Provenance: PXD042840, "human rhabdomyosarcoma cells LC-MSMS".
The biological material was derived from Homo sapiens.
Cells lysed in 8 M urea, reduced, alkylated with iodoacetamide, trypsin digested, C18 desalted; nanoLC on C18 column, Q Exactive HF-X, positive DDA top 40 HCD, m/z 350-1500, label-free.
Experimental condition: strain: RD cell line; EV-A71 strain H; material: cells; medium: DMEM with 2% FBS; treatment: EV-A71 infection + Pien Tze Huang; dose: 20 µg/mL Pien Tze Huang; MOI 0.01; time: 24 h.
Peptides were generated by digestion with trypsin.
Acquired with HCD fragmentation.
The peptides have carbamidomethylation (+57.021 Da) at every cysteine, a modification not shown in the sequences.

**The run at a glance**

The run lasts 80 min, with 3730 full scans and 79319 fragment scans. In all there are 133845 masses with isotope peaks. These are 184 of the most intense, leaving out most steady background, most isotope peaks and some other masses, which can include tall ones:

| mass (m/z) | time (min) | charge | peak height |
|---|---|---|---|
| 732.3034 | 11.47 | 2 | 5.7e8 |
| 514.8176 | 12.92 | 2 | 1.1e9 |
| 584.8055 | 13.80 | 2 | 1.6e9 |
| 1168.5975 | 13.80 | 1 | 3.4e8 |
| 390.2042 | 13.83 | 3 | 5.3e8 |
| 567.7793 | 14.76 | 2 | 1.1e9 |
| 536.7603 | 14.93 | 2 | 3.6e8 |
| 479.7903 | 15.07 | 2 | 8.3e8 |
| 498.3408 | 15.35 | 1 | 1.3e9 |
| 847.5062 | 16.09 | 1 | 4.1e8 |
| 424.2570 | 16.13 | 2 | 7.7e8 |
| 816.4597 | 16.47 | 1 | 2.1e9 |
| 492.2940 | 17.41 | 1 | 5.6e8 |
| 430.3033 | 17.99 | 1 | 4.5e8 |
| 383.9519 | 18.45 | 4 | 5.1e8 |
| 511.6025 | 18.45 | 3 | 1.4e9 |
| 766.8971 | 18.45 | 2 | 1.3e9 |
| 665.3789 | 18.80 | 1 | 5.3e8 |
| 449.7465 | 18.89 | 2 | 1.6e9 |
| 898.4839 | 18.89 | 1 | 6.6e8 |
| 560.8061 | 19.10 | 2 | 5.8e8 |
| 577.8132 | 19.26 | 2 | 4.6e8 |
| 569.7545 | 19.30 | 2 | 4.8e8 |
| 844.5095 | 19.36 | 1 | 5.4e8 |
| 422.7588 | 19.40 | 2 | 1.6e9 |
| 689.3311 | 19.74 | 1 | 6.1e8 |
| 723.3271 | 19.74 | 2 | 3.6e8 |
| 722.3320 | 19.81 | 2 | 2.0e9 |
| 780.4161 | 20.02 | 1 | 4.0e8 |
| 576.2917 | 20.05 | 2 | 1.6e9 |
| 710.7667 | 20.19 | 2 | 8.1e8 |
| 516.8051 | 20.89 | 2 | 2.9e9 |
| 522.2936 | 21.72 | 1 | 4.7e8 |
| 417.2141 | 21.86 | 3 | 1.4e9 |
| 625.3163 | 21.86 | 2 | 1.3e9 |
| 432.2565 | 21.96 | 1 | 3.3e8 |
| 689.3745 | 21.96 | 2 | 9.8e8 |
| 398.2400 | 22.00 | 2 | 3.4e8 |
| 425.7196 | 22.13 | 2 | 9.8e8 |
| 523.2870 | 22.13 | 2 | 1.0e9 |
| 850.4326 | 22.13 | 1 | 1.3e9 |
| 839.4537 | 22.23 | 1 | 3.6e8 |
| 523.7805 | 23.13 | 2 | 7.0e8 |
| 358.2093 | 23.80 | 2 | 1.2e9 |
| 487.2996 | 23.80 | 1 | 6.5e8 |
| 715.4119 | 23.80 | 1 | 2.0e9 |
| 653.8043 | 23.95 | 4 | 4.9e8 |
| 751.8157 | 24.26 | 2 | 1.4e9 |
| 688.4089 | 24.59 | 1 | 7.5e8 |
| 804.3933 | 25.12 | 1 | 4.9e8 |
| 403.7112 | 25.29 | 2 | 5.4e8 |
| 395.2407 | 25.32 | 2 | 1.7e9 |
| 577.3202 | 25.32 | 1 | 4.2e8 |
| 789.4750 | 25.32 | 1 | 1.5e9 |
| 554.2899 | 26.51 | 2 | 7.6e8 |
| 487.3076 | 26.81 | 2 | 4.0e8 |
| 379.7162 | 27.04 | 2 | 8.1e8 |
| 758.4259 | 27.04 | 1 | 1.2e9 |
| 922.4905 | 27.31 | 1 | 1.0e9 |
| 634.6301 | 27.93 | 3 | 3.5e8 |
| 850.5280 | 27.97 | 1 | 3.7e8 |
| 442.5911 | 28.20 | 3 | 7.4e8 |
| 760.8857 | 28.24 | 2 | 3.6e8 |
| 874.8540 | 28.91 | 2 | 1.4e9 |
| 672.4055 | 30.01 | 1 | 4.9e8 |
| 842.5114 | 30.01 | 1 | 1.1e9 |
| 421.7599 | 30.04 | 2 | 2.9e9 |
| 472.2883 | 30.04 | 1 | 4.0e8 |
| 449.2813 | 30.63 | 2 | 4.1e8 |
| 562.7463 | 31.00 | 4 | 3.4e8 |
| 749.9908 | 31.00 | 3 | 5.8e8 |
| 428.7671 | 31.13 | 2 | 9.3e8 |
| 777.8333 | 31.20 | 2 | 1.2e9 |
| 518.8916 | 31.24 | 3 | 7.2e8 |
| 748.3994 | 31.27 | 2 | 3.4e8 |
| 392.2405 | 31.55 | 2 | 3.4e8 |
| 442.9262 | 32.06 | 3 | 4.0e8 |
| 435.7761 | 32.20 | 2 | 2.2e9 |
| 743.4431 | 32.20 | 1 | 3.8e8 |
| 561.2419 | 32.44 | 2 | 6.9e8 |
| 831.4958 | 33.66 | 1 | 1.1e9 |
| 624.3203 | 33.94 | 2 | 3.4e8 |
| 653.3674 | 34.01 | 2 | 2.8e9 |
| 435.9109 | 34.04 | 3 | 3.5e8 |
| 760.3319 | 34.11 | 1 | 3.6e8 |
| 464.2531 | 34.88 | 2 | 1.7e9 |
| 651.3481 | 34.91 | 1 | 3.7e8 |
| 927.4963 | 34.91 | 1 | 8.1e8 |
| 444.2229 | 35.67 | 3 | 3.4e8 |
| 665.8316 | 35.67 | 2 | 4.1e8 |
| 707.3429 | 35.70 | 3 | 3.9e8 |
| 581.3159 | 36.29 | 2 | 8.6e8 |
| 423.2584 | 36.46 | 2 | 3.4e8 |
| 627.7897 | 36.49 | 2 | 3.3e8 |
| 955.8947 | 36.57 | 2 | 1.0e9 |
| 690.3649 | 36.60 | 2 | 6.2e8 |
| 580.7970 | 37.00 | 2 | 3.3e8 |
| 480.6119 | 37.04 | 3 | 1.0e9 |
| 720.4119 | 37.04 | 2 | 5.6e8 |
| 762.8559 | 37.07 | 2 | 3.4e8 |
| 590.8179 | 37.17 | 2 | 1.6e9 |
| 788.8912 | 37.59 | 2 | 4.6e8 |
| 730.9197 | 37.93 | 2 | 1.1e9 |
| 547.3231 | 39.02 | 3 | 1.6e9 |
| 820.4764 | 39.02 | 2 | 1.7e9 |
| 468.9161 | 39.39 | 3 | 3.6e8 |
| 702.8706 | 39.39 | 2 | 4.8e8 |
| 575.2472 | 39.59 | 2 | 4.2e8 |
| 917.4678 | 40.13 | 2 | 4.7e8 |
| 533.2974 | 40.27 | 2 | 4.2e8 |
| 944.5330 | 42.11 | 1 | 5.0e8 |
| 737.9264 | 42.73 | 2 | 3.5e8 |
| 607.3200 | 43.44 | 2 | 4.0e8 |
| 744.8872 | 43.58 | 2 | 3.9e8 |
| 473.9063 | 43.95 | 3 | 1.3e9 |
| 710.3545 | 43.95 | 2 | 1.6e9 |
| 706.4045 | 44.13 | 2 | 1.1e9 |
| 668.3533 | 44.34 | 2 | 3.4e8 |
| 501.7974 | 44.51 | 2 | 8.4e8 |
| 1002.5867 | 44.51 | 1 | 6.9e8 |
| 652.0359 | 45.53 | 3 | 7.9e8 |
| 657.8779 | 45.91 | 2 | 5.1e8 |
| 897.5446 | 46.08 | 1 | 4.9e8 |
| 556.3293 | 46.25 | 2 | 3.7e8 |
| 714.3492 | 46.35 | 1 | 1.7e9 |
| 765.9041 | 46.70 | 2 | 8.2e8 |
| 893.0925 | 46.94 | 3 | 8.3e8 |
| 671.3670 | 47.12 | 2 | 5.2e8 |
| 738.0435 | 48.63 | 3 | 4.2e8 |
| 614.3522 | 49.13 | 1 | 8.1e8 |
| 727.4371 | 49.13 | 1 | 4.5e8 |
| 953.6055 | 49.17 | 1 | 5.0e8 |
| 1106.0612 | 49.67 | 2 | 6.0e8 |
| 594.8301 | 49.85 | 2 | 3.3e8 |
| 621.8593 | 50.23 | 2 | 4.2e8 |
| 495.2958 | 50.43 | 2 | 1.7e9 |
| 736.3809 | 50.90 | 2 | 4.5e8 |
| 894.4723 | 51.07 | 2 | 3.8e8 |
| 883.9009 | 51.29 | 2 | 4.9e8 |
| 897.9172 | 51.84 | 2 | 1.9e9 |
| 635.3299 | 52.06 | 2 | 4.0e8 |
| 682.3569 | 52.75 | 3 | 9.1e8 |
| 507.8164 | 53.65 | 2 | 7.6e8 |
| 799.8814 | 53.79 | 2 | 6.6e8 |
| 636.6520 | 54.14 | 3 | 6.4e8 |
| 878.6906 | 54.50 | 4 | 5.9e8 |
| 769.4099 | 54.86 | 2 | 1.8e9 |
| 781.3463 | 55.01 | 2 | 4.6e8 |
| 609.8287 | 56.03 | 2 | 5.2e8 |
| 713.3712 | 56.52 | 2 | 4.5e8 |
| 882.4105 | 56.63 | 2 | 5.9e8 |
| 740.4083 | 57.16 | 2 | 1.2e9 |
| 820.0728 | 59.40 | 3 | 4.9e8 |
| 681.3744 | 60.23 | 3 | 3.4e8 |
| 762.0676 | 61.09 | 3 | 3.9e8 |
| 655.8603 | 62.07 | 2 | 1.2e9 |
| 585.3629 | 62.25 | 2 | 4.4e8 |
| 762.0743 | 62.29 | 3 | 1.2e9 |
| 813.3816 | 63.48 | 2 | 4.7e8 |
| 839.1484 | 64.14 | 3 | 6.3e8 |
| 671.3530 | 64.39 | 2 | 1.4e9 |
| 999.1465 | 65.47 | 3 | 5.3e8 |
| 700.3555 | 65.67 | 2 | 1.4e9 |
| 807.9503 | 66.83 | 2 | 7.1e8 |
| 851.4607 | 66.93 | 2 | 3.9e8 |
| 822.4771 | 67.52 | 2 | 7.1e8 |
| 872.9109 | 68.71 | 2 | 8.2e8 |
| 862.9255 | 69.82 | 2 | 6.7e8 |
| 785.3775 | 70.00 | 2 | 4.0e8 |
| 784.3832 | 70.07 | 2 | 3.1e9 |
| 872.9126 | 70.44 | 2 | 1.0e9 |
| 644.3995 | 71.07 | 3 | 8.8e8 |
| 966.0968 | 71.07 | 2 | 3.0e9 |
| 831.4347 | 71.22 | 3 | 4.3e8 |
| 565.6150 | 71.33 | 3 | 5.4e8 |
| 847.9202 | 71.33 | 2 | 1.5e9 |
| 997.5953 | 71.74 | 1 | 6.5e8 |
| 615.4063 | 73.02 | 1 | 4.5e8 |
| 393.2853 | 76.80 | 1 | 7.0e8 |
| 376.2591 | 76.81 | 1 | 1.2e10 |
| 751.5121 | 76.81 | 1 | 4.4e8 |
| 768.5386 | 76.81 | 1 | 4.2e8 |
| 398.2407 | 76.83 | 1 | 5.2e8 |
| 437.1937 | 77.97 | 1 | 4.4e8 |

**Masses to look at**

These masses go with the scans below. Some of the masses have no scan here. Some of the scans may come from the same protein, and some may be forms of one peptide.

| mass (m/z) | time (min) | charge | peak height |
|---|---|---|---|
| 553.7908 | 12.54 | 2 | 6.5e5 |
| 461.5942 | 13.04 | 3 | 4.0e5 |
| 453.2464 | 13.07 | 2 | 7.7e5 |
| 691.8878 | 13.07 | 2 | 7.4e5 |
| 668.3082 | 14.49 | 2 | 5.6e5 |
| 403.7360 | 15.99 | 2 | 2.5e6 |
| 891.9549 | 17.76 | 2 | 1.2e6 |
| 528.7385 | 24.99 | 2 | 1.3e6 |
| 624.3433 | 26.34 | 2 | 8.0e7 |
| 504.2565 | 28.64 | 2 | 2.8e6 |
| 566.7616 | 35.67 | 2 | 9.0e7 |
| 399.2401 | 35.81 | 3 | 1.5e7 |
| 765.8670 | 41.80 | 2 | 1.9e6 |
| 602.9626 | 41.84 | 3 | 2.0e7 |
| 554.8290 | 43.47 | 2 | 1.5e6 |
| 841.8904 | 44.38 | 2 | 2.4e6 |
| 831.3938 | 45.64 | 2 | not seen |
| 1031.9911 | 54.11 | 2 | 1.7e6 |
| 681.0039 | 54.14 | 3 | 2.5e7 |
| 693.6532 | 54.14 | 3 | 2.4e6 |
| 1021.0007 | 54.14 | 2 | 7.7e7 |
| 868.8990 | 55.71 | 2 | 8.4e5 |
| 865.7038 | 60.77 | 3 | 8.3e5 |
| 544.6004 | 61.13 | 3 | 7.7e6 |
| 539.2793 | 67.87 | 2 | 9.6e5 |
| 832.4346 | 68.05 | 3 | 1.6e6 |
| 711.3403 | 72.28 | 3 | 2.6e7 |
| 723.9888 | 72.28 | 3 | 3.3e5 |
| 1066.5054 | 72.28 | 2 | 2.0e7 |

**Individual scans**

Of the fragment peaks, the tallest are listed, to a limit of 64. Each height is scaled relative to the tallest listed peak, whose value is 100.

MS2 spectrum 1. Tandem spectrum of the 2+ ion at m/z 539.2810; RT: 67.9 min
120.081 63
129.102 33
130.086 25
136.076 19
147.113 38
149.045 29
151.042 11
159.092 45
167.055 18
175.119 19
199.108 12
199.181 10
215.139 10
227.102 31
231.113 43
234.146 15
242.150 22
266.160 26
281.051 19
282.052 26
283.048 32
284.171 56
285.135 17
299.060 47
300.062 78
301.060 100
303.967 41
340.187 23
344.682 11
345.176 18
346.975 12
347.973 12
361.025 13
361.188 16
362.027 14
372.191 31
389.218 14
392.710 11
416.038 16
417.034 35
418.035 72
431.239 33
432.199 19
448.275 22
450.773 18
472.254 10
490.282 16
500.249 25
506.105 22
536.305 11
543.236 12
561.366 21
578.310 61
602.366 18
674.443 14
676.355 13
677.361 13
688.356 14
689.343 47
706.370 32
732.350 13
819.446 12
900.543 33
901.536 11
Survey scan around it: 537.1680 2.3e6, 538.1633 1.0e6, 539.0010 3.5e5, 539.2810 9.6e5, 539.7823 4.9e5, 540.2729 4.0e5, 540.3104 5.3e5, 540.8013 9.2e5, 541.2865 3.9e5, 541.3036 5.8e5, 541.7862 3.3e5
Marked peaks: {"147.11": "y1 +K", "284.17": "y2 +H", "431.24": "y3 +F", "578.31": "y4 +F", "706.37": "y5 +Q", "819.45": "y6 +L", "372.19": "b3 +(pyro)-QFL", "500.25": "b4 +Q", "129.10": "y1-H2O", "130.09": "y1-NH3", "266.16": "y2-H2O", "689.34": "y5-NH3", "345.18": "y5-NH3^2", "231.11": "a2", "472.25": "a4", "389.22": "internal FLQ", "432.20": "internal FFH", "120.08": "F immonium"}
Sequence: (pyro)-QFLQFFHK (confidence 99%)
Source protein: Calcium uniporter regulatory subunit MCUb, mitochondrial (MCUB, Q9NWR8)

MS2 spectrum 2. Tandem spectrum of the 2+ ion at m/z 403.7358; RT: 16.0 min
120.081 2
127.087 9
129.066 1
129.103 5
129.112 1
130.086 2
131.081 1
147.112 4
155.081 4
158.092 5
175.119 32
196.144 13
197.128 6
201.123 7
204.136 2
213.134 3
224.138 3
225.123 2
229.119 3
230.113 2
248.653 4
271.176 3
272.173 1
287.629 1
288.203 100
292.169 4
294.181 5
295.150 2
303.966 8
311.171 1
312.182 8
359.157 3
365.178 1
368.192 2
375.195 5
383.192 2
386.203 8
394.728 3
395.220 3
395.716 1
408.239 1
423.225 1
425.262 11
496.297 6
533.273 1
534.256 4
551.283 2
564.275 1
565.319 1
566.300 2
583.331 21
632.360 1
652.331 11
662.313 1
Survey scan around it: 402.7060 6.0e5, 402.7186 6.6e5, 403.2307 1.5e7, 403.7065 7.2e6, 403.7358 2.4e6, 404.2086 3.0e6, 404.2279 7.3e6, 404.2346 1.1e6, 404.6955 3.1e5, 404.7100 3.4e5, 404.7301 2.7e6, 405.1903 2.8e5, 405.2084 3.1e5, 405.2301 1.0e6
Marked peaks: none made
Sequence: unidentified

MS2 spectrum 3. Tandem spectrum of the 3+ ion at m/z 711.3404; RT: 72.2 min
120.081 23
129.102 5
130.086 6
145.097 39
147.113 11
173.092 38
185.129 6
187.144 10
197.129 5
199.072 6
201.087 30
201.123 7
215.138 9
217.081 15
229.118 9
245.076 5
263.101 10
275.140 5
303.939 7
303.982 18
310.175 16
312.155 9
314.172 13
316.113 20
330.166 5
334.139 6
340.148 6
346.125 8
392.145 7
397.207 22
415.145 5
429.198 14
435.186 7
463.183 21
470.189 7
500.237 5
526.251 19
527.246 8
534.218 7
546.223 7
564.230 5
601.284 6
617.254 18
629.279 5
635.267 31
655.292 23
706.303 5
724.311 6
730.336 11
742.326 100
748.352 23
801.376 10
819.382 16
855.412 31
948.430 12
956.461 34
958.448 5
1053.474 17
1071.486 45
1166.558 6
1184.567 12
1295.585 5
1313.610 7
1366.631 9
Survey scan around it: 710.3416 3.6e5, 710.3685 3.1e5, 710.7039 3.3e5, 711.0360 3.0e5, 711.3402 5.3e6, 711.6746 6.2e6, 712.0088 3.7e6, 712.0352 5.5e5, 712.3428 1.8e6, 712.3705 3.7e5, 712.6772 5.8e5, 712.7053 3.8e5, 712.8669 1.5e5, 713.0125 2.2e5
Marked peaks: {"147.11": "y1 +K", "310.18": "y2 +Y", "397.21": "y3 +S", "526.25": "y4 +E", "655.29": "y5 +E", "742.33": "y6 +S", "855.41": "y7 +L", "956.46": "y8 +T", "1071.49": "y9 +D", "1184.57": "y10 +L", "1313.61": "y11 +E", "173.09": "b2 +TA", "435.19": "b4 +FD", "564.23": "b5 +E", "635.27": "b6 +A", "748.35": "b7 +I", "819.38": "b8 +A", "948.43": "b9 +E", "129.10": "y1-H2O", "130.09": "y1-NH3", "724.31": "y6-H2O", "1053.47": "y9-H2O", "1166.56": "y10-H2O", "1366.63": "y12-H2O", "546.22": "b5-H2O", "617.25": "b6-H2O", "730.34": "b7-H2O", "801.38": "b8-H2O", "145.10": "a2", "185.13": "internal AI", "187.14": "internal TL-CO", "197.13": "internal TL-H2O", "199.07": "internal DT-H2O", "201.09": "internal EA", "201.12": "internal LS", "215.14": "internal TL", "217.08": "internal DT", "229.12": "internal LD", "245.08": "internal DE", "263.10": "internal FD", "312.16": "internal LDT-H2O", "314.17": "internal EAI", "316.11": "internal DEA", "330.17": "internal LDT", "334.14": "internal AFD", "346.13": "internal SEE", "392.15": "internal FDE", "429.20": "internal DEAI", "463.18": "internal AFDE", "120.08": "F immonium"}
Sequence: TAFDEAIAELDTLSEESYK (confidence 99%)
Source protein: 14-3-3 protein zeta/delta (YWHAZ, P63104)

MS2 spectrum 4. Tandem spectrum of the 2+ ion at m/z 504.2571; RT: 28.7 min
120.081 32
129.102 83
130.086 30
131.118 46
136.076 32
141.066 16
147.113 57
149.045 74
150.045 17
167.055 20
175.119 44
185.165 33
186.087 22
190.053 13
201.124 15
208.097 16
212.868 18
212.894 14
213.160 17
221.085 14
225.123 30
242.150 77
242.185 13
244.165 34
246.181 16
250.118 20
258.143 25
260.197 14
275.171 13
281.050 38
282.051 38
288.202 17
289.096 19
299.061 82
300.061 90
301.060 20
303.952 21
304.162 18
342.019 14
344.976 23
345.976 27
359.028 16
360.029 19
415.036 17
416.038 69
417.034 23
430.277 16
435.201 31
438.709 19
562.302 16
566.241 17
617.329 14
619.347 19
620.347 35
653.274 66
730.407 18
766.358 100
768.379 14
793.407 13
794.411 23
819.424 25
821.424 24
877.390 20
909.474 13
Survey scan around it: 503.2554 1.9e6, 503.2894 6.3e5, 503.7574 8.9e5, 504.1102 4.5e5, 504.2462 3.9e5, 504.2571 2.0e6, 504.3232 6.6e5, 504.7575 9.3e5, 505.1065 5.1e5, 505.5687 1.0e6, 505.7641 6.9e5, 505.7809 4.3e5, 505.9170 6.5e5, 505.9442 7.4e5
Marked peaks: {"147.11": "y1 +K", "275.17": "y2 +Q", "435.20": "y3 +C", "566.24": "y4 +M", "653.27": "y5 +S", "766.36": "y6 +I", "242.15": "b2 +LQ", "129.10": "y1-H2O", "130.09": "y1-NH3", "258.14": "y2-NH3", "877.39": "y7-NH3", "438.71": "y7-H2O^2", "225.12": "b2-NH3"}
Sequence: LQISMCQK (confidence 99%)
Source protein: Peptidyl-prolyl cis-trans isomerase FKBP5 (FKBP5, Q13451)

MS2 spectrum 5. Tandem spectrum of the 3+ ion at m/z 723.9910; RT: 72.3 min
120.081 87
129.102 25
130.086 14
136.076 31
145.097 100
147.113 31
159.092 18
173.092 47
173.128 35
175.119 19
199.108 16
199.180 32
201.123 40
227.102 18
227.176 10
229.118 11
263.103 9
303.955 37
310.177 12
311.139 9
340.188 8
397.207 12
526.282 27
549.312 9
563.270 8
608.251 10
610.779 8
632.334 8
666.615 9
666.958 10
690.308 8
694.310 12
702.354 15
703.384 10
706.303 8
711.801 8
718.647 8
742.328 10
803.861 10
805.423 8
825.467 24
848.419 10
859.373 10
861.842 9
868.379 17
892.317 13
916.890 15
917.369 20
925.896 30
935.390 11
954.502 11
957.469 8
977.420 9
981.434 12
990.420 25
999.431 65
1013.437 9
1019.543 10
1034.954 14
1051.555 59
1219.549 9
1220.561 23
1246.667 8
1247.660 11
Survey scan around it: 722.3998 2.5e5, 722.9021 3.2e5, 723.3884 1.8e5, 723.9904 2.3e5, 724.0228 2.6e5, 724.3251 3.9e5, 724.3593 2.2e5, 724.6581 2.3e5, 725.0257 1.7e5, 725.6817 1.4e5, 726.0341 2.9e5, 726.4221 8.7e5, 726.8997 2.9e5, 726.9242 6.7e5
Relative to scan 3, the neutral mass is about 37.95 Da heavier. Recurring here: that scan's b2, y1, y2, y3 and y6.
Marked peaks: {"147.11": "y1 +K", "310.18": "y2 +Y", "397.21": "y3 +S", "199.11": "y3^2", "742.33": "y6 +SEE", "711.80": "y12^2", "803.86": "y14^2 +AI", "868.38": "y15^2 +E", "925.90": "y16^2 +D", "999.43": "y17^2 +F", "1034.95": "y18^2 +A", "690.31": "y18^3", "173.09": "b2 +TA", "129.10": "y1-H2O", "130.09": "y1-NH3", "859.37": "y15-H2O^2", "916.89": "y16-H2O^2", "990.42": "y17-H2O^2", "145.10": "a2", "173.13": "internal LS-CO", "201.12": "internal LS", "229.12": "internal LD", "263.10": "internal FD", "120.08": "F immonium", "136.08": "Y immonium"}
Sequence: TAFDEAIAELDTLSEESYK plus a potassium ion in place of a proton (+37.956 Da), site not determined (confidence 90%)
Source protein: 14-3-3 protein zeta/delta (YWHAZ, P63104)

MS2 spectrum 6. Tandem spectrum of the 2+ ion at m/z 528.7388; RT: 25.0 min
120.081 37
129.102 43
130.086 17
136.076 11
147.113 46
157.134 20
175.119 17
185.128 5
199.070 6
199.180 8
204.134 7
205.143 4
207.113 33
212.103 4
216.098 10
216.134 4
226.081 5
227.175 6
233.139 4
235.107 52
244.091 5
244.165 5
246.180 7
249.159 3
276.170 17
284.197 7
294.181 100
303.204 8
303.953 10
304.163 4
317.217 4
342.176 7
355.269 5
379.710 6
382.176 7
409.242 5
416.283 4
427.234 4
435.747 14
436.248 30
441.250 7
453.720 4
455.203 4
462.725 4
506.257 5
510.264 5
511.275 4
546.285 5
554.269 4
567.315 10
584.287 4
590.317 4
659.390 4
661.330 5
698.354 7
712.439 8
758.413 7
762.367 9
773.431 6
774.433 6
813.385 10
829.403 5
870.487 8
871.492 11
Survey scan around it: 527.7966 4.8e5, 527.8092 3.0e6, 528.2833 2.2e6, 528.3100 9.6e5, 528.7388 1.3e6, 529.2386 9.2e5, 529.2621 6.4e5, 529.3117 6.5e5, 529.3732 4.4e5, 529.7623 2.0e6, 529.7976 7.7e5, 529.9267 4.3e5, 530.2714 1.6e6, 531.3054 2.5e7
Marked peaks: {"147.11": "y1 +K", "246.18": "y2 +V", "409.24": "y3 +Y", "567.32": "y5 +SA", "698.35": "y6 +M", "813.39": "y7 +D", "244.09": "b2 +NE", "129.10": "y1-H2O", "130.09": "y1-NH3", "226.08": "b2-H2O", "216.10": "a2", "136.08": "Y immonium"}
Sequence: NEDMSAYVK (confidence 99%)
Source protein: YEATS domain-containing protein 4 (YEATS4, O95619)

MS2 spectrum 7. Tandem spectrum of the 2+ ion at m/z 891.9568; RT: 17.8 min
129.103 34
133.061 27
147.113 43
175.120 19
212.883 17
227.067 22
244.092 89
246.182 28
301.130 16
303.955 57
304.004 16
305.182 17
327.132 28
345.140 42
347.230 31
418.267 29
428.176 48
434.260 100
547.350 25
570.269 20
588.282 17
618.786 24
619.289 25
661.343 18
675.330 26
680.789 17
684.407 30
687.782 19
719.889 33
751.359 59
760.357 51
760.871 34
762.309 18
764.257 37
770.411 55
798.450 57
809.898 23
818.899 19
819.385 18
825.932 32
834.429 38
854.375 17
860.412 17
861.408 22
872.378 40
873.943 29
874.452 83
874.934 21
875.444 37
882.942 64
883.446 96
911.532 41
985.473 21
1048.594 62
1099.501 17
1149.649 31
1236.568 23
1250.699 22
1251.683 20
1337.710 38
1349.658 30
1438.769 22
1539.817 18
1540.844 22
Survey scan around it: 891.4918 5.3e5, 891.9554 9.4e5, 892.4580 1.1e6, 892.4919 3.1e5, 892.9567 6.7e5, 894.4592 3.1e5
Marked peaks: {"147.11": "y1 +K", "246.18": "y2 +V", "347.23": "y3 +T", "434.26": "y4 +S", "547.35": "y5 +I", "684.41": "y6 +H", "798.45": "y7 +N", "911.53": "y8 +I", "1048.59": "y9 +H", "1149.65": "y10 +T", "1250.70": "y11 +T", "1337.71": "y12 +S", "1438.77": "y13 +T", "719.89": "y13^2", "1539.82": "y14 +T", "770.41": "y14^2", "834.43": "y15^2 +Q", "244.09": "b2 +DQ", "345.14": "b3 +T", "872.38": "b8", "985.47": "b9 +I", "1099.50": "b10 +N", "1236.57": "b11 +H", "618.79": "b11^2", "1349.66": "b12 +I", "675.33": "b12^2", "818.90": "b15^2 +STV", "129.10": "y1-H2O", "825.93": "y15-NH3^2", "227.07": "b2-NH3", "327.13": "b3-H2O", "428.18": "b4-H2O", "854.38": "b8-H2O", "760.36": "b14-H2O^2", "809.90": "b15-H2O^2", "882.94": "parent-H2O^2", "883.45": "parent-NH3^2", "619.29": "b11^2 M+1"}
Sequence: DQTTSTTHINHISTVK (confidence 99%)
Source protein: Protein FAM171B (FAM171B, Q6P995)

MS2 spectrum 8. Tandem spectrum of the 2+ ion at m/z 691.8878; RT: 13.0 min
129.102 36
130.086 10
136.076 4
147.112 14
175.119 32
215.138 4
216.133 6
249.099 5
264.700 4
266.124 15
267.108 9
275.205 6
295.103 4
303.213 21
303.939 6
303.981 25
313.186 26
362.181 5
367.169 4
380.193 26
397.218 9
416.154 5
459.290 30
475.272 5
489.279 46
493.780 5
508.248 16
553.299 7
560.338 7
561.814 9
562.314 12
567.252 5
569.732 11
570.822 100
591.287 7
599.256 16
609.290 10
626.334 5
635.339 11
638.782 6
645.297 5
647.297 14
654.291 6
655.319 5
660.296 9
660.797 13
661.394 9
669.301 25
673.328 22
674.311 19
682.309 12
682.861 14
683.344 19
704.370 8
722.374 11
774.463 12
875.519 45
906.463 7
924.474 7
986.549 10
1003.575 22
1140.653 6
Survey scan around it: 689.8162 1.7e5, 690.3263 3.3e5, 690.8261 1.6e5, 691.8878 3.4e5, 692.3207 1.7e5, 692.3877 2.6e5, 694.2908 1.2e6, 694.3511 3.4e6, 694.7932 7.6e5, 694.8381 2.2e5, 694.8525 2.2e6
Marked peaks: {"147.11": "y1 +K", "275.21": "y2 +K", "459.29": "y4 +PS", "560.34": "y5 +T", "661.39": "y6 +T", "774.46": "y7 +I", "875.52": "y8 +T", "1003.58": "y9 +Q", "1140.65": "y10 +H", "570.82": "y10^2", "635.34": "y11^2 +E", "380.19": "b3 +IEH", "508.25": "b4 +Q", "609.29": "b5 +T", "722.37": "b6 +I", "924.47": "b8 +TT", "129.10": "y1-H2O", "130.09": "y1-NH3", "986.55": "y9-NH3", "493.78": "y9-NH3^2", "561.81": "y10-H2O^2", "562.31": "y10-NH3^2", "626.33": "y11-H2O^2", "362.18": "b3-H2O", "591.29": "b5-H2O", "704.37": "b6-H2O", "906.46": "b8-H2O", "215.14": "a2", "216.13": "internal SK", "249.10": "internal EH-H2O", "266.12": "internal HQ", "267.11": "internal EH", "313.19": "internal PSK", "367.17": "internal HQT"}
Sequence: IEHQTITTPSKK (confidence 99%)
Source protein: Replication factor C subunit 3 (RFC3, P40938)

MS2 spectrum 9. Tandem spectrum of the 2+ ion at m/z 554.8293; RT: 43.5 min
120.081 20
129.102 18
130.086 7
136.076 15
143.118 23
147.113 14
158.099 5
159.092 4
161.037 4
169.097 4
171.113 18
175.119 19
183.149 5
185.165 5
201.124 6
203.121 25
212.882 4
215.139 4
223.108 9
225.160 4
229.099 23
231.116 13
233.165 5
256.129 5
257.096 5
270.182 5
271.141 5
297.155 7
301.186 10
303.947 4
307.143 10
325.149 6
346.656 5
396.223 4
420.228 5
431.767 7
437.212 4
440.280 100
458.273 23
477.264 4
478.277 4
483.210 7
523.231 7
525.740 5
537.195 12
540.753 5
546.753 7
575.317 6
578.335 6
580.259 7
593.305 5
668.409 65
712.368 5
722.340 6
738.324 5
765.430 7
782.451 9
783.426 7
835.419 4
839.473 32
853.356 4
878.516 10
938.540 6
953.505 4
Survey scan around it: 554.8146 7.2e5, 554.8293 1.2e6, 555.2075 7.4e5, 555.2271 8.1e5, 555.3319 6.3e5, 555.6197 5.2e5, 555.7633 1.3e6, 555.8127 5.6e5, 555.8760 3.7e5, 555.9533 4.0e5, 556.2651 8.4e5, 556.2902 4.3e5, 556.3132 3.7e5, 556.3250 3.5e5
Marked peaks: {"175.12": "y1 +R", "458.27": "y4 +PSV", "668.41": "y6 +PL", "782.45": "y7 +N", "839.47": "y8 +G", "938.54": "y9 +V", "171.11": "b2 +GL", "270.18": "b3 +V", "765.43": "y7-NH3", "143.12": "a2", "271.14": "internal VGN"}
Sequence: GLVGNPLPSVR (confidence 99%)
Source protein: HEAT repeat-containing protein 1 (HEATR1, Q9H583)

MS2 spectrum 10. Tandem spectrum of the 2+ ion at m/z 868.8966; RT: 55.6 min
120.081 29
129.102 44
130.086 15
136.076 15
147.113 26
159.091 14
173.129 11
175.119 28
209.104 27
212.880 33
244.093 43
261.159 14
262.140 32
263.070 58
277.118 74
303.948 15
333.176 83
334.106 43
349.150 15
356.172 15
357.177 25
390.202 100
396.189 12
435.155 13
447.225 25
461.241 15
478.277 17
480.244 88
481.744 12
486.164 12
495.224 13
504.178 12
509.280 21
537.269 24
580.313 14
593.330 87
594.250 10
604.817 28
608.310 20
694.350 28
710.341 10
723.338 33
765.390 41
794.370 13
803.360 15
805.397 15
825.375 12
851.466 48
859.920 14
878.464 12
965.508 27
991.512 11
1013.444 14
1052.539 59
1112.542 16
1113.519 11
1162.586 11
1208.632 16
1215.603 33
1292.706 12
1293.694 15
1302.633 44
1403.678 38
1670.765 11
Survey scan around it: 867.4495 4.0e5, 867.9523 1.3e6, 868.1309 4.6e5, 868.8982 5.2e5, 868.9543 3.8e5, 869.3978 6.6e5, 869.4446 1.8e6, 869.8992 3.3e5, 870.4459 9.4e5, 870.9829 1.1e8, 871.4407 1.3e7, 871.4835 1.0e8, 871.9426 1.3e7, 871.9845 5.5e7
Marked peaks: {"175.12": "y1 +R", "478.28": "y4 +FGV", "694.35": "y6 +SE", "765.39": "y7 +A", "965.51": "y9 +SI", "1052.54": "y10 +S", "1215.60": "y11 +Y", "608.31": "y11^2", "1302.63": "y12 +S", "1403.68": "y13 +T", "263.07": "b2 +M(ox)D", "334.11": "b3 +A", "435.16": "b4 +T", "504.18": "b5-H2O", "120.08": "F immonium", "136.08": "Y immonium"}
Sequence: M(ox)DATSYSSIASEFGVR (confidence 99%)
Source protein: Protein disulfide-isomerase TMX3 (TMX3, Q96JJ7)

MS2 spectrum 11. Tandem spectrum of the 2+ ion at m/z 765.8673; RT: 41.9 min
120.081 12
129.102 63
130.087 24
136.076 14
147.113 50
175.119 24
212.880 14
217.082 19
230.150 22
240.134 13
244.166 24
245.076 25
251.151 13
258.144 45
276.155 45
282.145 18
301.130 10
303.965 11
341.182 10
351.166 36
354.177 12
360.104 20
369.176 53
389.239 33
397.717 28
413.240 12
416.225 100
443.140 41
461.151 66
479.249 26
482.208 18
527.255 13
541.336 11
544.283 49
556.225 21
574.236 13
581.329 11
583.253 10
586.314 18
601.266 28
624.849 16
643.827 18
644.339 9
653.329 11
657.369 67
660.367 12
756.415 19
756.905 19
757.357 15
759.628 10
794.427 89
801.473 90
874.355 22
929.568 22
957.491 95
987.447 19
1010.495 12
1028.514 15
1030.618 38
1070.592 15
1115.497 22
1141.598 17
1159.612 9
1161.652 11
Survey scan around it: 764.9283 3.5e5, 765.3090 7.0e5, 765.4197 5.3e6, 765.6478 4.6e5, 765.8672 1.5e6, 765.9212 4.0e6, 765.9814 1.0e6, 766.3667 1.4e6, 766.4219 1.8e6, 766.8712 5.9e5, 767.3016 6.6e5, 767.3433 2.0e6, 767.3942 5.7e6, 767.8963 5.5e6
Marked peaks: {"175.12": "y1 +R", "416.23": "y4 +PSG", "544.28": "y5 +Q", "657.37": "y6 +L", "794.43": "y7 +H", "397.72": "y7^2", "957.49": "y8 +Y", "479.25": "y8^2", "586.31": "y10^2 +TI", "643.83": "y11^2 +D", "245.08": "b2 +DE", "360.10": "b3 +D", "461.15": "b4 +T", "574.24": "b5 +I", "874.36": "b7 +YH", "987.45": "b8 +L", "1115.50": "b9 +Q", "527.26": "y5-NH3", "443.14": "b4-H2O", "556.23": "b5-H2O", "217.08": "a2", "251.15": "internal HL", "301.13": "internal YH", "136.08": "Y immonium"}
Sequence: DEDTIYHLQPSGR (confidence 99%)
Source protein: S-adenosylmethionine synthase isoform type-2 (MAT2A, P31153)

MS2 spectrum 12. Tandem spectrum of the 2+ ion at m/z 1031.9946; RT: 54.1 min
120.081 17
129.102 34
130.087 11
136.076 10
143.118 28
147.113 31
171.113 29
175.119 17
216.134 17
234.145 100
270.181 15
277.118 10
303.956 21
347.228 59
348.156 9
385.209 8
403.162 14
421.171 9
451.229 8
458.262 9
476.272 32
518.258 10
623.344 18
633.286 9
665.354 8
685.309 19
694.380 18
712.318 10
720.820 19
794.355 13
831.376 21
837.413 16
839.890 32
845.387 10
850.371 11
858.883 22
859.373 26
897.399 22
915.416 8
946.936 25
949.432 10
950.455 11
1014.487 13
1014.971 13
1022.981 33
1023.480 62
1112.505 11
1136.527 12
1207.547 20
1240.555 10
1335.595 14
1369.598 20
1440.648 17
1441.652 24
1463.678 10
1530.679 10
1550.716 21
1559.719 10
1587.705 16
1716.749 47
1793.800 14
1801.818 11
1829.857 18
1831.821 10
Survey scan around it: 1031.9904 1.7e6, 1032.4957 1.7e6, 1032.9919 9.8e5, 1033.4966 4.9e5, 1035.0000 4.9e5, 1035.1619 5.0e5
Marked peaks: none made
Sequence: unidentified

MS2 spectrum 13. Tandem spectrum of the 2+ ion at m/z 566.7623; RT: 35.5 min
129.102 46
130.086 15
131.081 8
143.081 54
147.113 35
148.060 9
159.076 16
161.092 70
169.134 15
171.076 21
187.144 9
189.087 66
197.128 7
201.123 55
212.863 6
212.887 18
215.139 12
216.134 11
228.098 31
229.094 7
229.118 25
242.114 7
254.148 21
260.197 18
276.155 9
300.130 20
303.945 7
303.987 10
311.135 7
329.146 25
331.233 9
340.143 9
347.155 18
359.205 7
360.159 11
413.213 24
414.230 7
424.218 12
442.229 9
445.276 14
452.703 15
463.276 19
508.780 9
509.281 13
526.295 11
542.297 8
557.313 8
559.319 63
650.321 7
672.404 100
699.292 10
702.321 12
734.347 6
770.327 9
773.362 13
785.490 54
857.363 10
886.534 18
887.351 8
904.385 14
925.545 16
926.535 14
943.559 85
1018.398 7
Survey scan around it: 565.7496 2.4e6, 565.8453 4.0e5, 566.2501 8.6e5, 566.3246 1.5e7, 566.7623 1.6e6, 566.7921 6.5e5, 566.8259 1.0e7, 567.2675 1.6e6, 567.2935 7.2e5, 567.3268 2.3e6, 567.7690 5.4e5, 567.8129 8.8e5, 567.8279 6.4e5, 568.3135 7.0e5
Marked peaks: none made
Sequence: unknown
Seems to contain ions of: STGTLLNNAIK (2+, m/z 566.32): y1 147.11, b2 189.09, y2 260.20, y3 331.23, b4 347.16, y4 445.28, y5 559.32, y6 672.40, y7 785.49, y8 886.53, y9 943.56

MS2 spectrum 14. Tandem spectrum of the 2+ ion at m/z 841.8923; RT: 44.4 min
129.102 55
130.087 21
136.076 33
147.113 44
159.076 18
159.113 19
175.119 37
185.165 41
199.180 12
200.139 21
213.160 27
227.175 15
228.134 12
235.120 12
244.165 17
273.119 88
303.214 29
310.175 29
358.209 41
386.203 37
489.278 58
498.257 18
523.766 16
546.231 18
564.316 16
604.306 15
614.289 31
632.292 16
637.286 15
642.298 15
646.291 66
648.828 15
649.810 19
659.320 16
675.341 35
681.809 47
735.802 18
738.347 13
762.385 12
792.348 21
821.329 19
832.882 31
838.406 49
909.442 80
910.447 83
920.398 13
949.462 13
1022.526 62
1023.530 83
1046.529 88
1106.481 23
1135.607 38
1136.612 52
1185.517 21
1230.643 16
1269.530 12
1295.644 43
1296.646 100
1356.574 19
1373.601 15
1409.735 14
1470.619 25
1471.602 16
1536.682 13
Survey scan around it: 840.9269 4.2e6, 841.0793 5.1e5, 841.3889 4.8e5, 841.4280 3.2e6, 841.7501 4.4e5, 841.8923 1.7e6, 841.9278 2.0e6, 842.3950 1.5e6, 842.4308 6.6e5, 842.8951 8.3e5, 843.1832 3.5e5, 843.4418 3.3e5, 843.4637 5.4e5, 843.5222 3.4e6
Marked peaks: {"147.11": "y1 +K", "310.18": "y2 +Y", "498.26": "y4 +ST", "821.33": "y7 +GED(na)", "920.40": "y8 +V", "1106.48": "y9 +W", "1269.53": "y10 +Y", "1356.57": "y11 +S", "1470.62": "y12 +N", "735.80": "y12^2", "792.35": "y13^2 +L", "213.16": "b2 +VL", "1185.52": "b10", "1373.60": "b12 +ST", "1536.68": "b13 +Y", "129.10": "y1-H2O", "130.09": "y1-NH3", "185.17": "a2", "832.88": "parent-H2O^2", "136.08": "Y immonium"}
Sequence: VLNSYWVGEDSTYK + a sodium ion in place of a proton (+21.982 Da) (site open) (confidence 90%)
Source protein: Large ribosomal subunit protein eL15 (RPL15, P61313)

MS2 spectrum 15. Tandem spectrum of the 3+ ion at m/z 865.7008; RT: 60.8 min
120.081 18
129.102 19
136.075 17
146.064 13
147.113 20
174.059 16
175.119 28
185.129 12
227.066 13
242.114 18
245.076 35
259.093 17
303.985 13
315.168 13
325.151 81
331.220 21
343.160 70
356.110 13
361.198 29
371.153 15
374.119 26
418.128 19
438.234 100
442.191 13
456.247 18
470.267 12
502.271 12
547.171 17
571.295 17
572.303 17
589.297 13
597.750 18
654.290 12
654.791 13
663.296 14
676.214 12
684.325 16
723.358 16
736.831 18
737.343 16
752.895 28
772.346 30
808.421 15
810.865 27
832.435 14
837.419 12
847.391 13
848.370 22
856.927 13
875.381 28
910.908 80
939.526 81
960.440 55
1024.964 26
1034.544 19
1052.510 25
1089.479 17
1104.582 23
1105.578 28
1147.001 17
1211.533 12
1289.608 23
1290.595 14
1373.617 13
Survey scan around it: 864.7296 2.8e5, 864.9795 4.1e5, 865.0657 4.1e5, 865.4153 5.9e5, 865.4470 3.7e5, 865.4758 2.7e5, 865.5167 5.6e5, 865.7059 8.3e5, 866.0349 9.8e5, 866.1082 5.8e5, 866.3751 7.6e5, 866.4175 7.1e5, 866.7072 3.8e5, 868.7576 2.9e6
Marked peaks: {"175.12": "y1 +R", "331.22": "y2 +R", "832.44": "y7", "810.87": "y14^2", "875.38": "y15^2 +E", "910.91": "y16^2 +A", "960.44": "y17^2 +V", "1024.96": "y18^2 +E", "1089.48": "y19^2 +E", "1147.00": "y20^2 +D", "174.06": "b1 +(ac)-M", "418.13": "b3 +ED", "547.17": "b4 +E", "676.21": "b5 +E", "146.06": "a1", "356.11": "internal EDE-H2O", "374.12": "internal EDE"}
Sequence: (ac)-MEDEEVAESWEEAADSGEIDRR (confidence 99%)
Source protein: SUZ RNA-binding domain-containing (SZRD1, Q7Z422)

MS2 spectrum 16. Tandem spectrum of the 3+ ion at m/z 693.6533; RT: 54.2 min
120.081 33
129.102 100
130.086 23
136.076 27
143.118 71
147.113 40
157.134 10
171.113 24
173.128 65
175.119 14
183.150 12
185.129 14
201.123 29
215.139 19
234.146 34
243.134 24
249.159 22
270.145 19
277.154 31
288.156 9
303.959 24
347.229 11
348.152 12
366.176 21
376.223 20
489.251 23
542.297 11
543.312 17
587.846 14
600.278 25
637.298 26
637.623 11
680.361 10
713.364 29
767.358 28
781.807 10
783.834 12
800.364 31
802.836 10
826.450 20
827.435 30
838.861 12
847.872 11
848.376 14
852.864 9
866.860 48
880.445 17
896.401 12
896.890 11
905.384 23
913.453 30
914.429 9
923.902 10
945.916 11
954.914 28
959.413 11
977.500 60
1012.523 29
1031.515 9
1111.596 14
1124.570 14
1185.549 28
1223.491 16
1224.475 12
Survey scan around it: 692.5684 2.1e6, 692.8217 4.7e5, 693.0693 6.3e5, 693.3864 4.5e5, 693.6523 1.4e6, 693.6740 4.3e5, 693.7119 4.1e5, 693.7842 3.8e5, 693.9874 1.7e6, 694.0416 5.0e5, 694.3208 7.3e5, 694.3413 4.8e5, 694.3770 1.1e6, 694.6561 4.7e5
Marked peaks: {"147.11": "y1 +K", "234.15": "y2 +S", "347.23": "y3 +I", "783.83": "y13^2", "847.87": "y14^2 +Q", "905.38": "y15^2 +D", "954.91": "y16^2 +V", "171.11": "b2 +GI", "129.10": "y1-H2O", "130.09": "y1-NH3", "838.86": "y14-H2O^2", "945.92": "y16-H2O^2", "143.12": "a2", "348.15": "internal AFE", "120.08": "F immonium", "136.08": "Y immonium", "848.38": "y14^2 M+1"}
Sequence: GIVDQSQQAYQEAFEISK + a potassium ion in place of a proton (+37.956 Da) (site open) (confidence 40%) / anything else (confidence 60%)
Source protein: 14-3-3 protein zeta/delta (YWHAZ, P63104), if the peptide is right

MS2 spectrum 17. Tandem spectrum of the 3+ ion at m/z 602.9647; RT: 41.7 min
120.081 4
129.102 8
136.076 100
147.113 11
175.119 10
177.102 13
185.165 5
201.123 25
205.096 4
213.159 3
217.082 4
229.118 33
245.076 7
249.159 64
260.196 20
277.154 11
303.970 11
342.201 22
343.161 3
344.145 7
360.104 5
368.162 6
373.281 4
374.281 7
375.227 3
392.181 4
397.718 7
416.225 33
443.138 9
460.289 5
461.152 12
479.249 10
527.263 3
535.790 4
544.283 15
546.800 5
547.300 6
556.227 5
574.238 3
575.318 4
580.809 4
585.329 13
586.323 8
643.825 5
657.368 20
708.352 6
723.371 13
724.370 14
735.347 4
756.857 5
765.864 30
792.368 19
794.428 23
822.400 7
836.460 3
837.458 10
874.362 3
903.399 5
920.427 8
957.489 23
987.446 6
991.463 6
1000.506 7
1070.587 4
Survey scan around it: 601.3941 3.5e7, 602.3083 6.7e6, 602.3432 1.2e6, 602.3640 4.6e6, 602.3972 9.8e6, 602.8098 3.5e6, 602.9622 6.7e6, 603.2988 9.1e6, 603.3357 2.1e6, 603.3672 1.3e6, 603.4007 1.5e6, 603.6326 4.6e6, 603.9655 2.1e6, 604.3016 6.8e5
Against scan 11, the neutral mass is about 276.15 Da heavier. The peaks in common include scan 11's y4, y5, y6, y7, y7^2, y8, y8^2 and y11^2.
Marked peaks: {"175.12": "y1 +R", "416.23": "y4 +PSG", "544.28": "y5 +Q", "657.37": "y6 +L", "794.43": "y7 +H", "397.72": "y7^2", "957.49": "y8 +Y", "479.25": "y8^2", "535.79": "y9^2 +I", "643.83": "y11^2 +DT", "708.35": "y12^2 +E", "765.86": "y13^2 +D", "822.40": "y14^2 +L", "277.15": "b2 +YL", "392.18": "b3 +D", "527.26": "y5-NH3", "756.86": "y13-H2O^2", "249.16": "a2", "201.12": "internal LD-CO", "217.08": "internal DT", "229.12": "internal LD", "245.08": "internal DE", "360.10": "internal DED", "461.15": "internal DEDT", "136.08": "Y immonium"}
Sequence: YLDEDTIYHLQPSGR (confidence 99%)
Source protein: S-adenosylmethionine synthase isoform type-2 (MAT2A, P31153)

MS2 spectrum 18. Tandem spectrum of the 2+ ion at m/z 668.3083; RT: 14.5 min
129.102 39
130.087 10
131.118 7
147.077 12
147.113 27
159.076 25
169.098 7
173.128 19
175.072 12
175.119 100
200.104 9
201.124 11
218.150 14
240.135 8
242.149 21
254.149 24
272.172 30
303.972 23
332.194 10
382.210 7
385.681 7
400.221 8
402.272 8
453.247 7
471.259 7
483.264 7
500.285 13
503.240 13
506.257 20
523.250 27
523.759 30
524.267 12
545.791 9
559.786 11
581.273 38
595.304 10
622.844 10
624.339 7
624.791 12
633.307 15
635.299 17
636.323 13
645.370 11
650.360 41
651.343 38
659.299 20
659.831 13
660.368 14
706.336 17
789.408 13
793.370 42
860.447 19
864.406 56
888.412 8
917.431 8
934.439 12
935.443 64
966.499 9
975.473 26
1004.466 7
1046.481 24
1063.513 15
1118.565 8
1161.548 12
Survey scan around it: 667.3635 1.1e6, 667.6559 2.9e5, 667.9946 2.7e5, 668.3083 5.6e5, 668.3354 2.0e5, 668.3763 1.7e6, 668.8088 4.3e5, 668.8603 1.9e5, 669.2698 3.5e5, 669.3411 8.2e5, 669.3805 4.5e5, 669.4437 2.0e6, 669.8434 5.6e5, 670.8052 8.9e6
Marked peaks: {"175.12": "y1 +R", "660.37": "y5", "789.41": "y6 +E", "860.45": "y7 +A", "975.47": "y8 +D", "523.76": "y9^2 +A", "1161.55": "y10 +N(deam)", "581.27": "y10^2", "624.79": "y11^2 +S", "175.07": "b2 +SS", "147.08": "a2", "659.30": "parent-H2O^2"}
Sequence: SSN(deam)ADAEEKLDR (confidence 99%)
Source protein: Polyglutamine-binding protein 1 (PQBP1, O60828)

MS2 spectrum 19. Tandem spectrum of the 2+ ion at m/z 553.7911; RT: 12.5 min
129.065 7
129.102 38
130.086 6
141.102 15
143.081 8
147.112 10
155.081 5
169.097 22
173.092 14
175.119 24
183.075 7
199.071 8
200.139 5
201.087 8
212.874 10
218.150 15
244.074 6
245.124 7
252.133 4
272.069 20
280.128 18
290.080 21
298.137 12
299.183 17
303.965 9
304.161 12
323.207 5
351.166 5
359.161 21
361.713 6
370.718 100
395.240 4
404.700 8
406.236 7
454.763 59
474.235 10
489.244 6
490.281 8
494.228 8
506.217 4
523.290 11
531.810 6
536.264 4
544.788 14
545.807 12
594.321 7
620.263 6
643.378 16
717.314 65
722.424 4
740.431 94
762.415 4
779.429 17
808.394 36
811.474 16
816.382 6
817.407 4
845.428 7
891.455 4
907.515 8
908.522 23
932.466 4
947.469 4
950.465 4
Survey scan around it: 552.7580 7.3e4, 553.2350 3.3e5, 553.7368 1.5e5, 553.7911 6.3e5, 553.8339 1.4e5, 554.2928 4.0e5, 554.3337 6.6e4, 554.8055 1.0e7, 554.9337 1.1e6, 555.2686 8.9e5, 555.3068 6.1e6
Marked peaks: {"175.12": "y1 +R", "808.39": "y7", "404.70": "y7^2", "143.08": "b2 +AA", "299.18": "b3 +R", "845.43": "b8", "932.47": "b9 +S", "245.12": "y2-NH3", "947.47": "y8-NH3", "474.24": "y8-NH3^2", "544.79": "parent-H2O^2"}
Sequence: AARPSSFQSR (confidence 90%)
Source protein: Opioid growth factor receptor (OGFR, Q9NZT2)

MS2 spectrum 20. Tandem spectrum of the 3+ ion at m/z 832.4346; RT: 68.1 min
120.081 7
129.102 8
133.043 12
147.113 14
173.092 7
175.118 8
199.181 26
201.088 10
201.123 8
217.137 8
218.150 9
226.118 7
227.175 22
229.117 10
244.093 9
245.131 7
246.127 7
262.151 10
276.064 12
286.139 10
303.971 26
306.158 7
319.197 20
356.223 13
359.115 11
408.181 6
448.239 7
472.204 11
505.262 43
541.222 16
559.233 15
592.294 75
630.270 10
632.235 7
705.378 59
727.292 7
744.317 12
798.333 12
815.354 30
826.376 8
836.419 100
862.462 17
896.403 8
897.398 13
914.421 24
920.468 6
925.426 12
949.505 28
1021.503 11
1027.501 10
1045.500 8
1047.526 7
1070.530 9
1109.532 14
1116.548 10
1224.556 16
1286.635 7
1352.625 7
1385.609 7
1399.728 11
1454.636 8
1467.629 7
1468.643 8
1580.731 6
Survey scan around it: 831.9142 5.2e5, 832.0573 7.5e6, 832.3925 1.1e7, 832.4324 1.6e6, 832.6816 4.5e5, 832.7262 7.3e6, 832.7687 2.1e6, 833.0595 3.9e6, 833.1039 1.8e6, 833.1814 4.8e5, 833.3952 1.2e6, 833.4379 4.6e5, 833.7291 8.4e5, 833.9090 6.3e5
Marked peaks: {"175.12": "y1 +R", "1045.50": "y9", "1116.55": "y10 +A", "1286.64": "y12 +AV", "1399.73": "y13 +L", "862.46": "y16^2 +PQV", "1070.53": "y20^2", "227.18": "b2 +LL", "356.22": "b3 +E", "1027.50": "y9-H2O", "1021.50": "b20-NH3^2", "199.18": "a2"}
Sequence: LLEVSDDPQVLAVAAHDVGEYVR (confidence 90%)
Source protein: V-type proton ATPase subunit H (ATP6V1H, Q9UI12)
Probable second peptide in the scan: AEGSDVANAVLDGADCIMLSGETAK (3+, m/z 832.06): y1 147.11, b2 201.09, y2 218.15, y3 319.20, y4 448.24, y5 505.26, b6 559.23, y6 592.29, b7 630.27, y7 705.38, b8 744.32, b9 815.35, y8 836.42, b10 914.42, y9 949.51, y10 1109.53, y11 1224.56, b15 1385.61, y15 1580.73

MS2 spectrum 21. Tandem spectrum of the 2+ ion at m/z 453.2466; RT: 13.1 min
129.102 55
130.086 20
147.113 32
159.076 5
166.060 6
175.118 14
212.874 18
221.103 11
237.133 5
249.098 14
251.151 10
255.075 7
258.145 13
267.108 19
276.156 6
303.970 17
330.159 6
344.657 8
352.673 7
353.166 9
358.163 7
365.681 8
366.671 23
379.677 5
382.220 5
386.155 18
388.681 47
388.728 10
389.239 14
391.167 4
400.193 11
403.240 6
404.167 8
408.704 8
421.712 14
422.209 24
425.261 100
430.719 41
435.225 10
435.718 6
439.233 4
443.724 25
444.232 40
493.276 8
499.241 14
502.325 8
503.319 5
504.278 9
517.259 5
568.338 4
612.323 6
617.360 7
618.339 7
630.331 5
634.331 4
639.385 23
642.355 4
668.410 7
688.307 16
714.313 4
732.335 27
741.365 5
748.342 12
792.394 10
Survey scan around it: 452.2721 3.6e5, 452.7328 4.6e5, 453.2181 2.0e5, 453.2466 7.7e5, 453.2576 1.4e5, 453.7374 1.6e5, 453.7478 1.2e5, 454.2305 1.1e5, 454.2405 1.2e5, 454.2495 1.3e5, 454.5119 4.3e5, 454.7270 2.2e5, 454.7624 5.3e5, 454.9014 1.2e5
Marked peaks: {"147.11": "y1 +K", "276.16": "y2 +E", "389.24": "y3 +L", "502.33": "y4 +L", "639.39": "y5 +H", "388.73": "y6^2 +H", "267.11": "b2 +EH", "404.17": "b3 +H", "517.26": "b4 +L", "630.33": "b5 +L", "129.10": "y1-H2O", "130.09": "y1-NH3", "258.15": "y2-H2O", "249.10": "b2-H2O", "386.16": "b3-H2O", "499.24": "b4-H2O", "612.32": "b5-H2O", "741.37": "b6-H2O", "444.23": "parent-H2O^2", "493.28": "internal HLLE"}
Sequence: EHHLLEK (confidence 99%)
Source protein: Calcium uniporter regulatory subunit MCUb, mitochondrial (MCUB, Q9NWR8)

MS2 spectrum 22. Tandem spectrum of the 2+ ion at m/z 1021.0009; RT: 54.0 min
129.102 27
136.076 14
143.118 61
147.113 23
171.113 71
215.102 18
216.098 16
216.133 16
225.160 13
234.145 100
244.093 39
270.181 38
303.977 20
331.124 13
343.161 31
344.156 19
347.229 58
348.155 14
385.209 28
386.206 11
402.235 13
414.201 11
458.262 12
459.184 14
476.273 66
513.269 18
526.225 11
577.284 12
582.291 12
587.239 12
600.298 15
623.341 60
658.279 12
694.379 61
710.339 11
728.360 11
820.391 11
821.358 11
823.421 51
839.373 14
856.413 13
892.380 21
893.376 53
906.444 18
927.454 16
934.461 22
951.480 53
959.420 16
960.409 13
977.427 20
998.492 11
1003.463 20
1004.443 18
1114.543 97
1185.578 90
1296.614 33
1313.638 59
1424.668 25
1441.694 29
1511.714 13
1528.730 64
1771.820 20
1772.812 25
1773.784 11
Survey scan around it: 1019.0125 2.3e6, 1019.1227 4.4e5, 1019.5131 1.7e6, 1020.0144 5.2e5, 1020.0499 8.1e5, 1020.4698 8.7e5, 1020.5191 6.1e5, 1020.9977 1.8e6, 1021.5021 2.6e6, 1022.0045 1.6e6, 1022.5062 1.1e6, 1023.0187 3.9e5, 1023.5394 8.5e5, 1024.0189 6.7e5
Marked peaks: {"147.11": "y1 +K", "234.15": "y2 +S", "347.23": "y3 +I", "476.27": "y4 +E", "623.34": "y5 +F", "694.38": "y6 +A", "823.42": "y7 +E", "951.48": "y8 +Q", "1114.54": "y9 +Y", "1185.58": "y10 +A", "1313.64": "y11 +Q", "1441.69": "y12 +Q", "1528.73": "y13 +S", "1771.82": "y15 +DQ", "171.11": "b2 +GI", "270.18": "b3 +V", "385.21": "b4 +D", "513.27": "b5 +Q", "600.30": "b6 +S", "728.36": "b7 +Q", "856.41": "b8 +Q", "927.45": "b9 +A", "129.10": "y1-H2O", "216.13": "y2-H2O", "458.26": "y4-H2O", "934.46": "y8-NH3", "1296.61": "y11-NH3", "1424.67": "y12-NH3", "1511.71": "y13-NH3", "820.39": "y14-NH3^2", "582.29": "b6-H2O", "143.12": "a2", "215.10": "internal VD", "216.10": "internal QS", "244.09": "internal DQ", "331.12": "internal DQS", "343.16": "internal VDQ", "344.16": "internal QSQ", "348.16": "internal EAF", "459.18": "internal DQSQ", "136.08": "Y immonium", "1772.81": "y15 M+1"}
Sequence: GIVDQSQQAYQEAFEISK (confidence 99%)
Source protein: 14-3-3 protein zeta/delta (YWHAZ, P63104)

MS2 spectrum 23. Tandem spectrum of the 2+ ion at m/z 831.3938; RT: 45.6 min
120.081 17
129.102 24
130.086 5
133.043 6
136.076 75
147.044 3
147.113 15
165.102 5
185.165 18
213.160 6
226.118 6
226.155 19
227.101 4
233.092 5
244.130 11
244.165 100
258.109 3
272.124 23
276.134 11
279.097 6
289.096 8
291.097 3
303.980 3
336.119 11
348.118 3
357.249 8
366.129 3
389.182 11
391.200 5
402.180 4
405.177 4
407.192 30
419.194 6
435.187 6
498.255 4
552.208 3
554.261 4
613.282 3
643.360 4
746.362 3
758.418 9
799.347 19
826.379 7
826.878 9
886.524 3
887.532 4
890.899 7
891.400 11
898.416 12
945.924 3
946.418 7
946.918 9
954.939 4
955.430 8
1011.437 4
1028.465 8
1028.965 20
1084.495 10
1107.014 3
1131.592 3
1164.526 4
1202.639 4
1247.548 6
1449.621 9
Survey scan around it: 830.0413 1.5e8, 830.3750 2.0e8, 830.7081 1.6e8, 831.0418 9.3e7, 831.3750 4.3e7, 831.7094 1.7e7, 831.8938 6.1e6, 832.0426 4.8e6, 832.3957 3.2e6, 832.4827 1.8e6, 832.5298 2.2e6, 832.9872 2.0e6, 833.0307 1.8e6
Against scan 14, the neutral mass is about 21.00 Da lighter. Shared peaks include that scan's b2, y1 and y4. Moved by the same mass: that scan's b10 to 1164.53, y12 to 1449.62.
Marked peaks: {"147.11": "y1 +K", "498.26": "y4 +STY", "613.28": "y5 +D", "799.35": "y7 +GE", "898.42": "y8 +V", "1084.50": "y9 +W", "1247.55": "y10 +Y", "1449.62": "y12 +N(deam)S", "213.16": "b2 +VL", "1164.53": "b10", "129.10": "y1-H2O", "130.09": "y1-NH3", "185.17": "a2", "348.12": "internal N(deam)SY-H2O", "366.13": "internal N(deam)SY", "552.21": "internal N(deam)SYW", "136.08": "Y immonium"}
Sequence: VLN(deam)SYWVGEDSTYK (confidence 98%)
Source protein: Large ribosomal subunit protein eL15 (RPL15, P61313)

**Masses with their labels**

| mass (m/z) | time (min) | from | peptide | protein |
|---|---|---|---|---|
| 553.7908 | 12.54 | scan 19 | AARPSSFQSR | OGFR |
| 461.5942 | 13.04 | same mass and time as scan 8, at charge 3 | IEHQTITTPSKK | RFC3 |
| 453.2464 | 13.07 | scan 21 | EHHLLEK | MCUB |
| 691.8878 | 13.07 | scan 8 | IEHQTITTPSKK | RFC3 |
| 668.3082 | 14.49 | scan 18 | SSN(deam)ADAEEKLDR | PQBP1 |
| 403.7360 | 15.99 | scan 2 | unknown | - |
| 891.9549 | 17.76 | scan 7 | DQTTSTTHINHISTVK | FAM171B |
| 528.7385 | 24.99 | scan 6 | NEDMSAYVK | YEATS4 |
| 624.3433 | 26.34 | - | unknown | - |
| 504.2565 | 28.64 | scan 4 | LQISMCQK | FKBP5 |
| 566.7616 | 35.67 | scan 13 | unknown | - |
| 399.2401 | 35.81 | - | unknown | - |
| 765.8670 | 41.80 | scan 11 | DEDTIYHLQPSGR | MAT2A |
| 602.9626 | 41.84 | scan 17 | YLDEDTIYHLQPSGR | MAT2A |
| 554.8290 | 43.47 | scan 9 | GLVGNPLPSVR | HEATR1 |
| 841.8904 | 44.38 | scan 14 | VLNSYWVGEDSTYK plus a sodium ion in place of a proton (+21.982 Da), site not determined | RPL15 |
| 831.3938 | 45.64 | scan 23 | VLN(deam)SYWVGEDSTYK | RPL15 |
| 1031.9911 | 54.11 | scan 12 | unknown | - |
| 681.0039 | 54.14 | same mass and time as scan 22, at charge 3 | GIVDQSQQAYQEAFEISK | YWHAZ |
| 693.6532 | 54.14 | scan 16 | GIVDQSQQAYQEAFEISK with a potassium ion in place of a proton (+37.956 Da); the site is not settled (only a guess) | YWHAZ, if the peptide is right |
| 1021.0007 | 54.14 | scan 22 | GIVDQSQQAYQEAFEISK | YWHAZ |
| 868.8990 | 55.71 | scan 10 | M(ox)DATSYSSIASEFGVR | TMX3 |
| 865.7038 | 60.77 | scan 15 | (ac)-MEDEEVAESWEEAADSGEIDRR | SZRD1 |
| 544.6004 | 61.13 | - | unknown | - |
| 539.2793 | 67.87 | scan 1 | (pyro)-QFLQFFHK | MCUB |
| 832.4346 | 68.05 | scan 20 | LLEVSDDPQVLAVAAHDVGEYVR | ATP6V1H |
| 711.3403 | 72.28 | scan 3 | TAFDEAIAELDTLSEESYK | YWHAZ |
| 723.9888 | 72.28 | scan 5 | TAFDEAIAELDTLSEESYK with a potassium ion in place of a proton (+37.956 Da) (unlocalised) | YWHAZ |
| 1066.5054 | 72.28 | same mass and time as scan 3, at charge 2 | TAFDEAIAELDTLSEESYK | YWHAZ |

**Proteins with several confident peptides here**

- Scans 1 and 21: 2 peptides of Calcium uniporter regulatory subunit MCUb, mitochondrial (MCUB, Q9NWR8). These scans cover residues 185-191 and 283-290 of its 336 residues.
- Scans 3, 5 and 22: 2 peptides of 14-3-3 protein zeta/delta (YWHAZ, P63104). These scans cover residues 140-157 and 194-212 of its 245 residues. Scan 16 may belong here too.
- Scans 11 and 17: 2 peptides of S-adenosylmethionine synthase isoform type-2 (MAT2A, P31153). These scans cover residues 235-249 of its 395 residues.